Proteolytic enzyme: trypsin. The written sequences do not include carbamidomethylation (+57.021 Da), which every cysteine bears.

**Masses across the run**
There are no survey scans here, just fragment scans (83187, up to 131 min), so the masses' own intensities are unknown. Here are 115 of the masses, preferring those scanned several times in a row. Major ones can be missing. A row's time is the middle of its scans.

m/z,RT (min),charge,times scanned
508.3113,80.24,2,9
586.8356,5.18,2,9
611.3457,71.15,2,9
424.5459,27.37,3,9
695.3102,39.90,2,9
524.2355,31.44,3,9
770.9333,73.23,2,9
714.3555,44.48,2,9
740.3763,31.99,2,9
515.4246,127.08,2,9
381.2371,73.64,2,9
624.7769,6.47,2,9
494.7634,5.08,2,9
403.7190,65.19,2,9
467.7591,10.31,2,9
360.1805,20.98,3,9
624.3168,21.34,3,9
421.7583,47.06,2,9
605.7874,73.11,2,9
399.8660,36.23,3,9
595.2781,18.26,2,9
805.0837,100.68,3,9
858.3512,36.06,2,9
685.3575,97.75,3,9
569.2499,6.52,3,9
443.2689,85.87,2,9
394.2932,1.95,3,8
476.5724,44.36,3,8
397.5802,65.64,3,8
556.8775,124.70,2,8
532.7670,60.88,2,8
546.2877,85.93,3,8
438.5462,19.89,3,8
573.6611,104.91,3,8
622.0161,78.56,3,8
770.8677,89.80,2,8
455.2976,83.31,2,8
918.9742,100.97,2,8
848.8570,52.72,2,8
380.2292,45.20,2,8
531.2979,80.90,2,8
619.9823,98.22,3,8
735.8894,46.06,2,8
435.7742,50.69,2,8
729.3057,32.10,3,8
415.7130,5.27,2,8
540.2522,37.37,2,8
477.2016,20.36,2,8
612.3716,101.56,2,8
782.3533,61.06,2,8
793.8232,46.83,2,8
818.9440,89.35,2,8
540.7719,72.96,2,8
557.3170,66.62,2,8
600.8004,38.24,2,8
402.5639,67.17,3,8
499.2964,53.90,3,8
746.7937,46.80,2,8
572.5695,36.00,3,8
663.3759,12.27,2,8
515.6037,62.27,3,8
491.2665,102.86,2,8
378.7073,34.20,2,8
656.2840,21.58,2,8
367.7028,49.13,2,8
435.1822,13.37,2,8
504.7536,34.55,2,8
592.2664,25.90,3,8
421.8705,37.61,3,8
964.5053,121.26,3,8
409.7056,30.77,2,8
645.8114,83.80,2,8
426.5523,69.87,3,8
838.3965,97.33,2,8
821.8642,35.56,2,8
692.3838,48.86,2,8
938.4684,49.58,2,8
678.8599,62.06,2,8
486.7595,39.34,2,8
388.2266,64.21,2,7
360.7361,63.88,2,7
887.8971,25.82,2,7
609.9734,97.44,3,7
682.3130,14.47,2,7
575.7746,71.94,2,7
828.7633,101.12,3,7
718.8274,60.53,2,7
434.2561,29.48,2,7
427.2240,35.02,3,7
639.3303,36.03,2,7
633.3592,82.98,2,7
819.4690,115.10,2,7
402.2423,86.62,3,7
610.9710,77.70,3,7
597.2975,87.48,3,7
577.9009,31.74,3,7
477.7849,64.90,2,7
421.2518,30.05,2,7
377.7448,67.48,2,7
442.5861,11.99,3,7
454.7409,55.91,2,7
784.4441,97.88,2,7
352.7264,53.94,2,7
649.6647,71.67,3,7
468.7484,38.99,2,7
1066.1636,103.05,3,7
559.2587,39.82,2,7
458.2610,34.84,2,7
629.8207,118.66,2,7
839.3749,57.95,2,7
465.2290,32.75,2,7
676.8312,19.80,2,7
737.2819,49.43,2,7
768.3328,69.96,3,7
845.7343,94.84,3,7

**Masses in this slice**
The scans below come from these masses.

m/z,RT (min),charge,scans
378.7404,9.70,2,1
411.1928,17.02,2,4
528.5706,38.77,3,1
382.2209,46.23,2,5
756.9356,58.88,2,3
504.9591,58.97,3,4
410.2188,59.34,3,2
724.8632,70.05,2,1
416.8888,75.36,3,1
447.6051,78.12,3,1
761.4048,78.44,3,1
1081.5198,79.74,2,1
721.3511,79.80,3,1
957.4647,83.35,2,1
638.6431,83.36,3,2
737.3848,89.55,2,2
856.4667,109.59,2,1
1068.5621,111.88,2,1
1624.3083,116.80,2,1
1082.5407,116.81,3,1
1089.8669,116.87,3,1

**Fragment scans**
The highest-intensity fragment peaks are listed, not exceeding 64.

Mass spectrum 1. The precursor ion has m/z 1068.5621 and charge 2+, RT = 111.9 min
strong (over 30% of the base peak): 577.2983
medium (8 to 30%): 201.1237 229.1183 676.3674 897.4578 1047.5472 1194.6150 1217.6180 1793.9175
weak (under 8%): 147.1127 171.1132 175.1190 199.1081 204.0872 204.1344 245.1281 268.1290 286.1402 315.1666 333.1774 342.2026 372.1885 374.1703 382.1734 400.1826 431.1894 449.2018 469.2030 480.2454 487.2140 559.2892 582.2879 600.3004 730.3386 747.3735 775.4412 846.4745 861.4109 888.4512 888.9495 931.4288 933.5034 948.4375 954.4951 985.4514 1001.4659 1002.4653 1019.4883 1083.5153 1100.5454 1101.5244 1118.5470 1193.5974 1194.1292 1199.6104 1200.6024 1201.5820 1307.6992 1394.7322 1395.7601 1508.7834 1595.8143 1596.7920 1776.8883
First choice: unassigned

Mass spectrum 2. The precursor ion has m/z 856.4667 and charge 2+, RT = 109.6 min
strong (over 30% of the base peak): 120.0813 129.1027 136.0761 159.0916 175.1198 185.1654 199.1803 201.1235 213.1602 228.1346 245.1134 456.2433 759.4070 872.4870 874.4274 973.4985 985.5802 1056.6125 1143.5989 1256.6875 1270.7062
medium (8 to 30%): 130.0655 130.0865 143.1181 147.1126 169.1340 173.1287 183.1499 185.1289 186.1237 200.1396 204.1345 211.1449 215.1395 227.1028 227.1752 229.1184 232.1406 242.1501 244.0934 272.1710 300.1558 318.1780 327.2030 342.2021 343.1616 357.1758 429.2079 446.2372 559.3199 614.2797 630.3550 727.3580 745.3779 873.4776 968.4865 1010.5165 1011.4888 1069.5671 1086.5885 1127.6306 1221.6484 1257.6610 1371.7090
First choice: LVDQLGIVEEALAEGR
Est. probability: 99%
Runners-up: none close
Annotation:
y1	175.1198
a2	185.1654
b2	213.1602
y2	232.1406
internal IVE	342.2021
internal VDQ	343.1616
internal DQL	357.1758
y8-NH3++	429.2079
b4	456.2433
y7	745.3779
y8	874.4274
y9	973.4985
y10-NH3	1069.5671
y10	1086.5885
y11	1143.5989
y12	1256.6875
Probable co-eluting peptide: GGIIDEAALIEALQNGK/2 at m/z 856.46, with y1 147.1126, y2 204.1345, b3 228.1346, y3 318.1780, y4 446.2372, y5 559.3199, y6 630.3550, b8 727.3580, y8 872.4870, y10 1056.6125, y13 1371.7090

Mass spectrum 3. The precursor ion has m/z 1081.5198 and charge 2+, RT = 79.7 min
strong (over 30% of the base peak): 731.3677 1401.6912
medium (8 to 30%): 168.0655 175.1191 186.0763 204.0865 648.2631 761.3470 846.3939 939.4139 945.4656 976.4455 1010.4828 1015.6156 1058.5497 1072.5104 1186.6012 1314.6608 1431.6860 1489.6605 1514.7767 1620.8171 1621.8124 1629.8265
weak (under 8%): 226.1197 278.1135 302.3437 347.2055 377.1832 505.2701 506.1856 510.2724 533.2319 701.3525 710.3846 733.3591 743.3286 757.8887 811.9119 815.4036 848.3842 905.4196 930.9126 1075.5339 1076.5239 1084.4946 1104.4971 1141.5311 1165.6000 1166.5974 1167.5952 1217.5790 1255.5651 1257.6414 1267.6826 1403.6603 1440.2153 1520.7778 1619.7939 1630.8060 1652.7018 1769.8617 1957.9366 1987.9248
First choice: AAEGGFDISGAQIVDPEKSDR
Est. probability: 99%
Runners-up: none close
Annotation:
y1	175.1191
y3	377.1832
y4	505.2701
b6	533.2319
b7	648.2631
y13++	701.3525
y6	731.3677
b8-H2O	743.3286
y14++	757.8887
b8	761.3470
y15++	815.4036
y7	846.3939
b9	848.3842
y8	945.4656
b11	976.4455
y19++	1010.4828
y9	1058.5497
precursor-H2O++	1072.5104
b12	1104.4971
y10	1186.6012
b13	1217.5790
y11	1257.6414
y12	1314.6608
y13	1401.6912
b15	1431.6860
y14	1514.7767
y15	1629.8265
b20	1987.9248

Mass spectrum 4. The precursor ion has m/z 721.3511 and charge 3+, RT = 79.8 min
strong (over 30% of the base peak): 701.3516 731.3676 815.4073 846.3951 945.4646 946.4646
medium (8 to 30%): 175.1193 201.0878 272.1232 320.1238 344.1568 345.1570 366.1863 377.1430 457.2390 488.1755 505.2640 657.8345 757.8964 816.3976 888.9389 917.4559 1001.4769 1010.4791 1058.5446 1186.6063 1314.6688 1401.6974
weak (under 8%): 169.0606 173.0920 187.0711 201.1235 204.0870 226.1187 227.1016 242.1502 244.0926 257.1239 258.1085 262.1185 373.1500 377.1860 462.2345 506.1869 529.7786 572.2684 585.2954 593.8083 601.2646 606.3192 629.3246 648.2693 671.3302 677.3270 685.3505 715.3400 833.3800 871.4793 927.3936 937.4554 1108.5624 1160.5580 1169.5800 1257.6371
Same neutral mass as scan 3, in a different charge state and at about the same time. The peaks in common include that scan's y10, y11, y12, y13, y13++, y14++, y15++ and y19++.
First choice: AAEGGFDISGAQIVDPEKSDR
Est. probability: 99%
Runners-up: none close
Annotation:
internal EG-H2O	169.0606
internal AE-CO	173.0920
y1	175.1193
internal EG	187.0711
internal AE	201.0878
internal IS	201.1235
internal PE	227.1016
internal QI	242.1502
internal EGG	244.0926
internal GAQ	257.1239
internal AEG	258.1085
internal GGF	262.1185
b3	272.1232
internal GFD	320.1238
internal SGAQ	344.1568
y6++	366.1863
internal GGFD	377.1430
y4	505.2640
y9++	529.7786
y10-NH3++	585.2954
y10++	593.8083
y11++	629.3246
b7	648.2693
y12++	657.8345
y13++	701.3516
precursor-H2O+++	715.3400
y6	731.3676
y14++	757.8964
y15++	815.4073
y7	846.3951
y16++	888.9389
y17++	917.4559
y18-NH3++	937.4554
y8	945.4646
y19-H2O++	1001.4769
y19++	1010.4791
y9	1058.5446
y10-NH3	1169.5800
y10	1186.6063
y11	1257.6371
y12	1314.6688
y13	1401.6974

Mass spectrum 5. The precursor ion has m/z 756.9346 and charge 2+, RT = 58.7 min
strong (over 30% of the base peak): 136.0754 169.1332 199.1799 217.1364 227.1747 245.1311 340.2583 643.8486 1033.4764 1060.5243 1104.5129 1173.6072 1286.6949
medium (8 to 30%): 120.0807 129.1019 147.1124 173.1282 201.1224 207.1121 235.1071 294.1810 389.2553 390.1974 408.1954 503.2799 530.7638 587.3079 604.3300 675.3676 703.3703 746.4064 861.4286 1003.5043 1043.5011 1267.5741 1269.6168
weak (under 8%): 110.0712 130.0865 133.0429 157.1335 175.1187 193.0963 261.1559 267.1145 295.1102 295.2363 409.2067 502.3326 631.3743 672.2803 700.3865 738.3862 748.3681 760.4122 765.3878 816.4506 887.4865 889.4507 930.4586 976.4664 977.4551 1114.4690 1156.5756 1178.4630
First choice: IILIGNEEEINKK
Est. probability: 99%
Runners-up: none close
Annotation:
y1-H2O	129.1019
y1-NH3	130.0865
y1	147.1124
a2	199.1799
b2	227.1747
b3	340.2583
y4	502.3326
y9++	530.7638
y10++	587.3079
y5	631.3743
y11++	643.8486
b12-NH3++	675.3676
y12++	700.3865
y6	760.4122
y7	889.4507
y8	1003.5043
y9-NH3	1043.5011
y9	1060.5243
y10-NH3	1156.5756
y10	1173.6072
y11	1286.6949

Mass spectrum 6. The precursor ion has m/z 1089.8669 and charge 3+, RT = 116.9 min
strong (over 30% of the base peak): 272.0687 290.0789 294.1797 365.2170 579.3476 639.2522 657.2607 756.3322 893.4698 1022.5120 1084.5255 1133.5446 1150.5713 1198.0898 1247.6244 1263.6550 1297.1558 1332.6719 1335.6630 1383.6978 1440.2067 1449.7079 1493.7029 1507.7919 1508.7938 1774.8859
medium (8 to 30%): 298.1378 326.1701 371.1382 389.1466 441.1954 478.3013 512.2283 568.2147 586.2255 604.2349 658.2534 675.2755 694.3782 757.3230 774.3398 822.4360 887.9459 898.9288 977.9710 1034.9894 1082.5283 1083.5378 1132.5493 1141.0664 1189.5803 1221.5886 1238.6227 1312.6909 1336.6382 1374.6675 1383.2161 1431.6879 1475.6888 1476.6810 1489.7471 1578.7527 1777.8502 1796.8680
First choice: unassigned

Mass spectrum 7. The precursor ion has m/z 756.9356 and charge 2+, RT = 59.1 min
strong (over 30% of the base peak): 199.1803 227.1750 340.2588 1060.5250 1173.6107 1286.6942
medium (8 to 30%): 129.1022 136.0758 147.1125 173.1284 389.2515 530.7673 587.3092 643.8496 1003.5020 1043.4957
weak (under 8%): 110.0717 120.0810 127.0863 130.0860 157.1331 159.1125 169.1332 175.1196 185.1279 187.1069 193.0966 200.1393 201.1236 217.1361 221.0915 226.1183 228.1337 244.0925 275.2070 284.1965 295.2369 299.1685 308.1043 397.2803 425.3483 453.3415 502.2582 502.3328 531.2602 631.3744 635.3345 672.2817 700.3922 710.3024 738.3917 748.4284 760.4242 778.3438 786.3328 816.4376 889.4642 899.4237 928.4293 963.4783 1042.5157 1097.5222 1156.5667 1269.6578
Same precursor as scan 5 and at about the same time. The peaks in common include that scan's y8, y9, y9++, y10, y10++, y11, y11++ and y12++.
First choice: IILIGNEEEINKK
Est. probability: 99%
Runners-up: none close
Annotation:
y1-H2O	129.1022
y1-NH3	130.0860
y1	147.1125
a2	199.1803
internal IN-CO	200.1393
b2	227.1750
internal IN	228.1337
internal NE	244.0925
y2	275.2070
internal LIG	284.1965
b3	340.2588
y3	389.2515
internal ILIG	397.2803
a4	425.3483
b4	453.3415
y8++	502.2582
y4	502.3328
y9++	530.7673
y10++	587.3092
y5	631.3744
y11-NH3++	635.3345
y11++	643.8496
y12++	700.3922
precursor-NH3++	748.4284
y6	760.4242
y7	889.4642
y8	1003.5020
y9-H2O	1042.5157
y9-NH3	1043.4957
y9	1060.5250
y10	1173.6107
y11-NH3	1269.6578
y11	1286.6942

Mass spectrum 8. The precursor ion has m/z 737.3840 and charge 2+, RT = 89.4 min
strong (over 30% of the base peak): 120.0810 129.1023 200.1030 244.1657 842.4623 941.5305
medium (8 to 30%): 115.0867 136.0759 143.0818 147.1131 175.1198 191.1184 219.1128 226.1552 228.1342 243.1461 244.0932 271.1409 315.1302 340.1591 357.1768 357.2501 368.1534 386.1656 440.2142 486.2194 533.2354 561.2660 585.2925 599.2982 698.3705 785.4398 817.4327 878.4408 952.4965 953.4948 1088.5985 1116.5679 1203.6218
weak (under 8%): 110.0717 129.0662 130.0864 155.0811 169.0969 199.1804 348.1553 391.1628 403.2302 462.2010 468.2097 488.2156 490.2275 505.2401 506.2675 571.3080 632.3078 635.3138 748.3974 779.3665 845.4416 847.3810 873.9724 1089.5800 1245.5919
First choice: AAGADFVGAEDLIPK
Est. probability: 99%
Runners-up: none close
Annotation:
a2	115.0867
immonium F	120.0810
internal AG	129.0662
y1-H2O	129.1023
y1-NH3	130.0864
b2	143.0818
y1	147.1131
b3	200.1030
y2-H2O	226.1552
internal VGA	228.1342
a4	243.1461
internal GAD	244.0932
y2	244.1657
b4	271.1409
internal AGAD	315.1302
internal VGAE	357.1768
y3	357.2501
b5-H2O	368.1534
b5	386.1656
internal GADF	391.1628
a6	505.2401
b6	533.2354
b7	632.3078
y7	785.4398
y8	842.4623
y9	941.5305
y10	1088.5985
y11	1203.6218

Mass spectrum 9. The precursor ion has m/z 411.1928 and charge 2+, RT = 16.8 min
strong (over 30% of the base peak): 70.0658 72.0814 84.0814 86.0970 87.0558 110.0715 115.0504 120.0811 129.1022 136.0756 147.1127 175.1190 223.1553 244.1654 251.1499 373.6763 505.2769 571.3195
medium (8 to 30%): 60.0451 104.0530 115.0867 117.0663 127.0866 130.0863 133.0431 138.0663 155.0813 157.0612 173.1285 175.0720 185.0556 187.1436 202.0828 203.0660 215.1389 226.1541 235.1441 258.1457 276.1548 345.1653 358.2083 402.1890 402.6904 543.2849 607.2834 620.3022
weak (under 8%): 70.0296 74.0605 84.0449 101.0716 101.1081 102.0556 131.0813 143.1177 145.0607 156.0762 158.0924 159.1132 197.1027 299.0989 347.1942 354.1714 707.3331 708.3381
First choice: GGSDFNPK
Est. probability: 95%
Runners-up: none close
Annotation:
immonium S	60.0451
immonium P	70.0658
immonium K-NH3	84.0814
a2	87.0558
immonium K	101.1081
b2	115.0504
immonium F	120.0811
y1-H2O	129.1022
y1-NH3	130.0863
y1	147.1127
b3	202.0828
y2-H2O	226.1541
y2	244.1654
b4-H2O	299.0989
y6-H2O++	345.1653
y6++	354.1714
y3	358.2083
y7-H2O++	373.6763
precursor-H2O++	402.1890
y4	505.2769
y5	620.3022
y6	707.3331

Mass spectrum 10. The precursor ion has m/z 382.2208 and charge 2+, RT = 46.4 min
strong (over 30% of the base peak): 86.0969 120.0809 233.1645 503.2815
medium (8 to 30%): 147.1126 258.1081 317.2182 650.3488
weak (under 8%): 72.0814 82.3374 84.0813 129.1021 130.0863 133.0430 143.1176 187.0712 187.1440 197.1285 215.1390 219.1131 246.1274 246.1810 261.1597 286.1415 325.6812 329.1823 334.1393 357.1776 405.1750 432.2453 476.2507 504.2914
First choice: LFADAVK
Est. probability: 95%
Runners-up: none close
Annotation:
immonium V	72.0814
immonium K-NH3	84.0813
immonium L/I	86.0969
immonium F	120.0809
y1-H2O	129.1021
y1-NH3	130.0863
y1	147.1126
internal AD	187.0712
internal FA	219.1131
a2	233.1645
y2	246.1810
internal ADA	258.1081
b2	261.1597
internal DAV	286.1415
y3	317.2182
y6++	325.6812
internal FAD	334.1393
internal ADAV	357.1776
internal FADA	405.1750
y4	432.2453
y5	503.2815
y6	650.3488

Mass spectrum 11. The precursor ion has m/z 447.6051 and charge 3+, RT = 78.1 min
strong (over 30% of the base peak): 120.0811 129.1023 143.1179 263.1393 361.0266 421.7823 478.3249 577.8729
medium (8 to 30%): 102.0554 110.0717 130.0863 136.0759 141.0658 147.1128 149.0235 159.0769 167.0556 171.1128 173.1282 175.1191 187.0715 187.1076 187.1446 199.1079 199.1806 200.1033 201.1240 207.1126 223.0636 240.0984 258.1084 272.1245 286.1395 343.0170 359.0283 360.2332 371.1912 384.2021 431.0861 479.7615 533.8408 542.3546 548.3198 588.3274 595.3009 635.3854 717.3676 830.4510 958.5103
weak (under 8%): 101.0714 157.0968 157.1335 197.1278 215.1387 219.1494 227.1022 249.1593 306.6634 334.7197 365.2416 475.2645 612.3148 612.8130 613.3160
First choice: ADAQIITLALRR
Est. probability: 99%
Runners-up: none close
Annotation:
immonium Q	101.0714
a2	159.0769
y1	175.1191
b2	187.0715
b3-H2O	240.0984
b3	258.1084
y6++	365.2416
y7++	421.7823
y8++	478.3249
y9-NH3++	533.8408
y9++	542.3546
y10++	577.8729
y11++	635.3854

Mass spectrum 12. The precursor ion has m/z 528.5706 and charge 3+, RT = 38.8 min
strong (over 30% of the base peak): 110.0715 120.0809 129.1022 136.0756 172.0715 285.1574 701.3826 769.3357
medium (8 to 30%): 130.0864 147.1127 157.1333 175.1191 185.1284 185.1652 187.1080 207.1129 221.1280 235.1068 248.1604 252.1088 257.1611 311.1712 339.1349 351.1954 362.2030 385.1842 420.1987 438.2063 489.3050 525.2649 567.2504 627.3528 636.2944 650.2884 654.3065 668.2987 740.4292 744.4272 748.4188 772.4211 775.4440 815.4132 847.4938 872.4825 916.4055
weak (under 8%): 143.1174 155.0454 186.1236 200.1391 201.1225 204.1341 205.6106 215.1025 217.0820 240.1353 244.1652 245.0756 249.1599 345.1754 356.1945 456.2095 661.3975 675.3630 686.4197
First choice: HNSVETFDEYNTK
Est. probability: 99%
Runners-up: none close
Annotation:
immonium H	110.0715
immonium F	120.0809
y1-H2O	129.1022
y1-NH3	130.0864
immonium Y	136.0756
y1	147.1127
internal SV	187.1080
internal DE-CO	217.0820
internal DE	245.0756
y2	248.1604
b2	252.1088
y3-NH3	345.1754
y3	362.2030
b4-H2O	420.1987
b4	438.2063
y4	525.2649
b5	567.2504
y5-H2O	636.2944
b6-H2O	650.2884
y5	654.3065
b6	668.2987
y6	769.3357
y7	916.4055

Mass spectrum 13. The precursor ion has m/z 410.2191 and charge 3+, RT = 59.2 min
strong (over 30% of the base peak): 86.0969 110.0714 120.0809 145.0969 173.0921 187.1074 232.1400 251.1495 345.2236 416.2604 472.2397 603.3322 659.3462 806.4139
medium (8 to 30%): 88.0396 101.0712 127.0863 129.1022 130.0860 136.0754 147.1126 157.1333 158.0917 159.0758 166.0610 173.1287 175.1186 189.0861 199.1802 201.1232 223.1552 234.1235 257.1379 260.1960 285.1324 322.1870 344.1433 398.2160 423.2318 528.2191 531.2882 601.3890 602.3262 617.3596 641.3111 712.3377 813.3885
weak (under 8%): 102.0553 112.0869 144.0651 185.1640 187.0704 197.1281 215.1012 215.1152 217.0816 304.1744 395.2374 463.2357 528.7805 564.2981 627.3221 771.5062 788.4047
First choice: TAIHFGADALGR
Est. probability: 99%
Runners-up: none close
Annotation:
immonium L/I	86.0969
immonium D	88.0396
immonium H	110.0714
immonium R-NH3	112.0869
immonium F	120.0809
a2	145.0969
y1-NH3	158.0917
internal AD-CO	159.0758
b2	173.0921
y1	175.1186
internal AD	187.0704
y2-NH3	215.1152
internal IH-CO	223.1552
y2	232.1400
internal IH	251.1495
internal HF-CO	257.1379
internal HF	285.1324
internal AIH	322.1870
y3	345.2236
a4	395.2374
internal IHF	398.2160
y4	416.2604
b4	423.2318
y9-H2O++	463.2357
y9++	472.2397
y10++	528.7805
y5	531.2882
y11++	564.2981
y6	602.3262
b6	627.3221
y7	659.3462
y8-H2O	788.4047
y8	806.4139
b8	813.3885

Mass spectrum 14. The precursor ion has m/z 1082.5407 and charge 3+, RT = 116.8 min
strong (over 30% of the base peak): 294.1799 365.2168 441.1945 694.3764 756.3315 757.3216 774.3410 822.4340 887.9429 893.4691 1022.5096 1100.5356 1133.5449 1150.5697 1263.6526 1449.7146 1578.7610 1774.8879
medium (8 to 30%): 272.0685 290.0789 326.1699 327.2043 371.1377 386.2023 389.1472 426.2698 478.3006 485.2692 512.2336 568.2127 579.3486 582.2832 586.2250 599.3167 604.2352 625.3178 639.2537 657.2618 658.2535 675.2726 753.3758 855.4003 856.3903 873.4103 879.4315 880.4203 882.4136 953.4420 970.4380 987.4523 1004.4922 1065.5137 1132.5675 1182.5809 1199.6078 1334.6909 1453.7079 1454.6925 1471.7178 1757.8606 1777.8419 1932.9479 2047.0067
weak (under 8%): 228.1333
First choice: ECVNTAVVNIVNGTPVEDALQEAQDTLAFK
Est. probability: 99%
Runners-up: none close
Annotation:
internal NI	228.1333
b2-H2O	272.0685
b2	290.0789
y2	294.1799
internal PVE	326.1699
internal VNI	327.2043
y3	365.2168
b3-H2O	371.1377
internal VNTA	386.2023
b3	389.1472
internal VVNI	426.2698
internal PVED	441.1945
y4	478.3006
internal PVEDA	512.2336
y5	579.3486
b5-H2O	586.2250
b5	604.2352
internal PVEDAL	625.3178
b6-H2O	657.2618
b6-NH3	658.2535
b6	675.2726
y6	694.3764
b7-H2O	756.3315
b7-NH3	757.3216
b7	774.3410
y7	822.4340
b8-H2O	855.4003
b8-NH3	856.3903
b8	873.4103
y16-NH3++	879.4315
y16++	887.9429
y8	893.4691
b9	987.4523
y9-H2O	1004.4922
y9	1022.5096
b10	1100.5356
y10-H2O	1132.5675
y10-NH3	1133.5449
y10	1150.5697
b11-NH3	1182.5809
b11	1199.6078
y11	1263.6526
y12	1334.6909
y13	1449.7146
b14-H2O	1453.7079
b14-NH3	1454.6925
b14	1471.7178
y14	1578.7610
y16-NH3	1757.8606
y16	1774.8879
y18	1932.9479
y19	2047.0067

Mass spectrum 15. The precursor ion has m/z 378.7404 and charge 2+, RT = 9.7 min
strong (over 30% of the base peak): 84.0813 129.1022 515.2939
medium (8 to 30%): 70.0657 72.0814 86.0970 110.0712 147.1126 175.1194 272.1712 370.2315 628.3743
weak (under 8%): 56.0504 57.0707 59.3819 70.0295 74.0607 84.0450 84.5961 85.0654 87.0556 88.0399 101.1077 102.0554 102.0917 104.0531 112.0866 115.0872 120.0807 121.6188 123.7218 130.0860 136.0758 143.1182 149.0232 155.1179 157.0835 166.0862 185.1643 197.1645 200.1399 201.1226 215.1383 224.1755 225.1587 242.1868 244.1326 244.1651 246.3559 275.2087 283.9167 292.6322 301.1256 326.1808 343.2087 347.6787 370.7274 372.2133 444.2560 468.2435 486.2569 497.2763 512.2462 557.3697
First choice: no confident match

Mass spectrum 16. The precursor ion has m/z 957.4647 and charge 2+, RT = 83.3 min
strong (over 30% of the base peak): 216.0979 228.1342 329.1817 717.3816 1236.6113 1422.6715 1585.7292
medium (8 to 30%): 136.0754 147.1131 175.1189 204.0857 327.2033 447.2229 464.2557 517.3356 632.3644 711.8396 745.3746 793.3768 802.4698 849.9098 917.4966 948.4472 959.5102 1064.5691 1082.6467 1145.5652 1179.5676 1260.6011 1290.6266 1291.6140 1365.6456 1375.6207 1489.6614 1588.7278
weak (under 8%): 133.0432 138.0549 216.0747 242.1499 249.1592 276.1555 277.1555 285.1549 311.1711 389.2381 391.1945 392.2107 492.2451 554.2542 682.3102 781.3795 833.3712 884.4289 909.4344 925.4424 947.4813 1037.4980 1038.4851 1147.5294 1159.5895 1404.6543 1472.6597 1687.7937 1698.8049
First choice: TNLYADGDFDGIDKLEK
Est. probability: 99%
Runners-up: none close
Annotation:
immonium Y	136.0754
y1	147.1131
b2	216.0979
internal NL	228.1342
internal LY-CO	249.1592
y2	276.1555
internal LY	277.1555
b3-H2O	311.1711
b3	329.1817
y3	389.2381
internal NLY	391.1945
b4	492.2451
y4	517.3356
y5	632.3644
y13++	711.8396
y14++	793.3768
y7	802.4698
y15++	849.9098
y8	917.4966
precursor-H2O++	948.4472
y9	1064.5691
y10	1179.5676
y11	1236.6113
y13-H2O	1404.6543
y13	1422.6715
y14	1585.7292
y15	1698.8049

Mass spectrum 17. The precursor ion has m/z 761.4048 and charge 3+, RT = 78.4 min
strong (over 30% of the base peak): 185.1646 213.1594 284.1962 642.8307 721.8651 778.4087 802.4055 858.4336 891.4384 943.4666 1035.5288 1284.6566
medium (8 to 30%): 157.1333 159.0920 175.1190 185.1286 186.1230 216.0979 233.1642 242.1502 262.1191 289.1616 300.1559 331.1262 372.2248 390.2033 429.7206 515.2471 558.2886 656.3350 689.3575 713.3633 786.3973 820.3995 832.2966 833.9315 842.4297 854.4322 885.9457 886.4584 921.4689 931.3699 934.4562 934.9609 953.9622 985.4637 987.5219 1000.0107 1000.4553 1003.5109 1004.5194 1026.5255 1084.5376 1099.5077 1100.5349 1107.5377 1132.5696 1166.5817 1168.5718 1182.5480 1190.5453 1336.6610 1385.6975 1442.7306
First choice: LVAIDSQLGTPAEGKPFGEGPAK
Est. probability: 99%
Runners-up: none close
Annotation:
internal AI-CO	157.1333
internal AI	185.1286
a2	185.1646
internal GK	186.1230
b2	213.1594
internal SQ	216.0979
internal QL	242.1502
b3	284.1962
internal AID	300.1559
internal DSQ	331.1262
y4	372.2248
y6	558.2886
y13++	642.8307
y15-NH3++	713.3633
y15++	721.8651
y16++	778.4087
y8	802.4055
y17-NH3++	833.9315
y17++	842.4297
y18++	885.9457
y19-H2O++	934.4562
y19-NH3++	934.9609
y19++	943.4666
y10	987.5219
y20++	1000.0107
y21-H2O++	1026.5255
y21++	1035.5288
y13	1284.6566
y14	1385.6975
y15	1442.7306

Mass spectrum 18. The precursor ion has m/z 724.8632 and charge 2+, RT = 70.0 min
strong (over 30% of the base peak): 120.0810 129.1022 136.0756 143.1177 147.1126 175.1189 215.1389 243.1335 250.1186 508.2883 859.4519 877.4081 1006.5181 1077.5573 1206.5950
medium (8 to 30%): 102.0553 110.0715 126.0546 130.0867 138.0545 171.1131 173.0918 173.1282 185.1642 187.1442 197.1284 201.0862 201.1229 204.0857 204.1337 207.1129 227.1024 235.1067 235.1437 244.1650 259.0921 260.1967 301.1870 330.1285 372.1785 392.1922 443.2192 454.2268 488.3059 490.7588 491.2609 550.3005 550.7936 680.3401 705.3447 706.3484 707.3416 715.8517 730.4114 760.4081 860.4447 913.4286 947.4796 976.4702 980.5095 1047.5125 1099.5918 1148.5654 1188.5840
First choice: LEEAFENQEVLK
Est. probability: 90%
Runners-up: none close
Annotation:
immonium E	102.0553
immonium F	120.0810
y1-H2O	129.1022
y1-NH3	130.0867
y1	147.1126
a2	215.1389
b2	243.1335
y2	260.1967
internal EEA	330.1285
b3	372.1785
b4	443.2192
y4	488.3059
y6	730.4114
y7	859.4519
y8	1006.5181
y9	1077.5573
y10-H2O	1188.5840
y10	1206.5950

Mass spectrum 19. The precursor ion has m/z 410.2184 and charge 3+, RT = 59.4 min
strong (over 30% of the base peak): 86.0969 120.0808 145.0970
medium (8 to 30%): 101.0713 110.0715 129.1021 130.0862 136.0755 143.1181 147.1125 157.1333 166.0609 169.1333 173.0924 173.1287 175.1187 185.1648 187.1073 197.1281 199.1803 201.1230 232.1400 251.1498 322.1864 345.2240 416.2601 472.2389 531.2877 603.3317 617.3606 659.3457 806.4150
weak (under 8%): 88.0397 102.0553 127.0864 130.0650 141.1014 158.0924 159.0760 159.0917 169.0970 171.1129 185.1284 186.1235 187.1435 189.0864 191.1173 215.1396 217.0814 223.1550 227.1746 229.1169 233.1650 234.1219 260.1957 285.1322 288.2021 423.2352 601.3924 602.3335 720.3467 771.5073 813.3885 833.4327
The same precursor as scan 13 and at about the same time. Recurring here: scan 13's y1, y2, y3, y4, y5, y7, y8 and y9++.
First choice: TAIHFGADALGR
Est. probability: 99%
Runners-up: none close
Annotation:
immonium L/I	86.0969
immonium D	88.0397
immonium H	110.0715
immonium F	120.0808
internal LG-CO	143.1181
a2	145.0970
internal AI-CO	157.1333
y1-NH3	158.0924
internal LG	171.1129
b2	173.0924
y1	175.1187
internal AI	185.1284
internal IH-CO	223.1550
y2	232.1400
internal IH	251.1498
internal HF	285.1322
internal AIH	322.1864
y3	345.2240
y4	416.2601
b4	423.2352
y9++	472.2389
y5	531.2877
y7	659.3457
y8	806.4150
b8	813.3885

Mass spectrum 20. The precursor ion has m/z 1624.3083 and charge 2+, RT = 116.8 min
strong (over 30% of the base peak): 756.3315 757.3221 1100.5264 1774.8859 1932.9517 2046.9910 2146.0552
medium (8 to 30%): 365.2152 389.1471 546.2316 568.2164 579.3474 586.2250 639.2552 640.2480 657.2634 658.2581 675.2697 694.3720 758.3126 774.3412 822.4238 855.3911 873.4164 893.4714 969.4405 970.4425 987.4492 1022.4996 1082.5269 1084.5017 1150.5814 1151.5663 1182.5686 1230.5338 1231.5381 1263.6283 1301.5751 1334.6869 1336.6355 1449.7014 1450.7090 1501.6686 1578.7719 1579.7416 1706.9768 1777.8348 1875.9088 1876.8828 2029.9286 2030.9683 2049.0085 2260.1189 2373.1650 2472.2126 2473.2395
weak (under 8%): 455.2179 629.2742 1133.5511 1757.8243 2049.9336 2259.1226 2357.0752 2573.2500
First choice: ECVNTAVVNIVNGTPVEDALQEAQDTLAFK picked at isotope +2
Est. probability: 99%
Runners-up: none close
Annotation:
y3	365.2152
b3	389.1471
y5	579.3474
b5-H2O	586.2250
b6-H2O	657.2634
b6-NH3	658.2581
b6	675.2697
y6	694.3720
b7-H2O	756.3315
b7-NH3	757.3221
b7	774.3412
y7	822.4238
b8-H2O	855.3911
b8	873.4164
y8	893.4714
b9-H2O	969.4405
b9-NH3	970.4425
b9	987.4492
y9	1022.4996
b10-H2O	1082.5269
b10	1100.5264
y10-NH3	1133.5511
y10	1150.5814
b11-NH3	1182.5686
y11	1263.6283
y12	1334.6869
y13	1449.7014
y13 iso1	1450.7090
y14	1578.7719
y16-NH3	1757.8243
y16	1774.8859
y17	1875.9088
y18	1932.9517
y19-NH3	2029.9286
y19	2046.9910
y20	2146.0552
y21	2259.1226
y21 iso1	2260.1189
y22	2373.1650
y23	2472.2126

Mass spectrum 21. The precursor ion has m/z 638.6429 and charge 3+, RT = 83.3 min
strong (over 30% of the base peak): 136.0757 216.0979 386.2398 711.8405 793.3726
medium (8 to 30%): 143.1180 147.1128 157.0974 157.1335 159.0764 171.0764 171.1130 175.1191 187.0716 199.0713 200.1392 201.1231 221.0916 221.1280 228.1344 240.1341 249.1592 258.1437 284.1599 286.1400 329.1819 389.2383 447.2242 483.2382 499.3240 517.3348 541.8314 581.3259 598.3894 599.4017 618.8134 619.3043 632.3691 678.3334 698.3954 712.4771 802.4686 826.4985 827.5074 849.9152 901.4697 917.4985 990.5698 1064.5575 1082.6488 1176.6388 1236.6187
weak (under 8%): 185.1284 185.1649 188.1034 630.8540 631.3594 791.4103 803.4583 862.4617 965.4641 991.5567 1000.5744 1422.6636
Same neutral mass as scan 16, in a different charge state and at about the same time. Shared peaks include scan 16's y7, y8, y9, y11, y13, y13++, y14++ and y15++.
First choice: TNLYADGDFDGIDKLEK
Est. probability: 99%
Runners-up: none close
Annotation:
immonium Y	136.0757
internal GI-CO	143.1180
y1	147.1128
internal AD-CO	159.0764
internal GI	171.1130
internal AD	187.0716
a2	188.1034
b2-NH3	199.0713
internal NL-CO	200.1392
b2	216.0979
internal NL	228.1344
y2-H2O	258.1437
internal DGI	286.1400
b3	329.1819
y3	389.2383
y4-H2O	499.3240
y4	517.3348
y11++	618.8134
y5	632.3691
y13++	711.8405
y14++	793.3726
y7	802.4686
y15++	849.9152
y8	917.4985
y9	1064.5575
y11	1236.6187
y13	1422.6636

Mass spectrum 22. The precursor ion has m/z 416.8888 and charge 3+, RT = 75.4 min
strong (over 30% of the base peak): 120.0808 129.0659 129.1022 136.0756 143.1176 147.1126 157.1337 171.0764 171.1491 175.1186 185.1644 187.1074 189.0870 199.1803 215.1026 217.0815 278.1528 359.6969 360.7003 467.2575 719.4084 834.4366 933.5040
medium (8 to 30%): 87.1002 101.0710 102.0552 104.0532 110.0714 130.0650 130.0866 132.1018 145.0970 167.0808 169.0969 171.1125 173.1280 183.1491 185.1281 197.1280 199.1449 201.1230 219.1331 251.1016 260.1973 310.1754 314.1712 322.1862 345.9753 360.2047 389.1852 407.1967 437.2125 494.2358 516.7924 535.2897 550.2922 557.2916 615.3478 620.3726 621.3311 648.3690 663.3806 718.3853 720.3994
First choice: TDVVDALKEMK
Est. probability: 99%
Runners-up: none close
Annotation:
immonium E	102.0552
immonium M	104.0532
y1-H2O	129.1022
y1-NH3	130.0866
y1	147.1126
a2	189.0870
b2	217.0815
y2	278.1528
internal DVV	314.1712
y6++	360.2047
y3-H2O	389.1852
y3	407.1967
y8++	467.2575
y9++	516.7924
y4	535.2897
y5	648.3690
y6	719.4084
y7	834.4366
y8	933.5040

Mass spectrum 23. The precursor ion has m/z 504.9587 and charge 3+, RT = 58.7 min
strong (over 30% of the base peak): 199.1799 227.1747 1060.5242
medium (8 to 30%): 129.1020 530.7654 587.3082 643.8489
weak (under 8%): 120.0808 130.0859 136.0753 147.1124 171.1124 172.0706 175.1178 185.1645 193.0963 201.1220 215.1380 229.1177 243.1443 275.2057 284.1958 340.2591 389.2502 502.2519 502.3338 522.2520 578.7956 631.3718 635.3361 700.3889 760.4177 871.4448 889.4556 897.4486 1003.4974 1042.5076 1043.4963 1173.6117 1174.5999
The same neutral mass as scan 5, at another charge and at about the same time. Recurring here: scan 5's y7, y8, y9, y9++, y10, y10++, y11++ and y12++.
First choice: IILIGNEEEINKK
Est. probability: 99%
Runners-up: none close
Annotation:
y1-H2O	129.1020
y1-NH3	130.0859
y1	147.1124
internal IG	171.1124
internal GN	172.0706
a2	199.1799
b2	227.1747
internal NK	243.1443
y2	275.2057
internal LIG	284.1958
b3	340.2591
y3	389.2502
y8++	502.2519
y4	502.3338
y9-NH3++	522.2520
y9++	530.7654
y10-NH3++	578.7956
y10++	587.3082
y5	631.3718
y11-NH3++	635.3361
y11++	643.8489
y12++	700.3889
y6	760.4177
y7-H2O	871.4448
y7	889.4556
y8	1003.4974
y9-H2O	1042.5076
y9-NH3	1043.4963
y9	1060.5242
y10	1173.6117

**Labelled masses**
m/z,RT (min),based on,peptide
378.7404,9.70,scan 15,unknown
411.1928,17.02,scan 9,GGSDFNPK
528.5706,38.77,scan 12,HNSVETFDEYNTK
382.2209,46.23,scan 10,LFADAVK
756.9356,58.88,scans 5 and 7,IILIGNEEEINKK
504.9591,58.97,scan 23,IILIGNEEEINKK
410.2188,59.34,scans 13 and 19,TAIHFGADALGR
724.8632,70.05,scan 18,LEEAFENQEVLK
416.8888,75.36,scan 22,TDVVDALKEMK
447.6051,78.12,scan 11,ADAQIITLALRR
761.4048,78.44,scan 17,LVAIDSQLGTPAEGKPFGEGPAK
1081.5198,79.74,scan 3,AAEGGFDISGAQIVDPEKSDR
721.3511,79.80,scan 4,AAEGGFDISGAQIVDPEKSDR
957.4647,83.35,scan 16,TNLYADGDFDGIDKLEK
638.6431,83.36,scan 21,TNLYADGDFDGIDKLEK
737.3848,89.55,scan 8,AAGADFVGAEDLIPK
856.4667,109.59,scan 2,LVDQLGIVEEALAEGR
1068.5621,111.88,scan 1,unknown
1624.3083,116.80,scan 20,ECVNTAVVNIVNGTPVEDALQEAQDTLAFK picked at isotope +2
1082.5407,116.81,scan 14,ECVNTAVVNIVNGTPVEDALQEAQDTLAFK
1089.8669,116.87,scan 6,unknown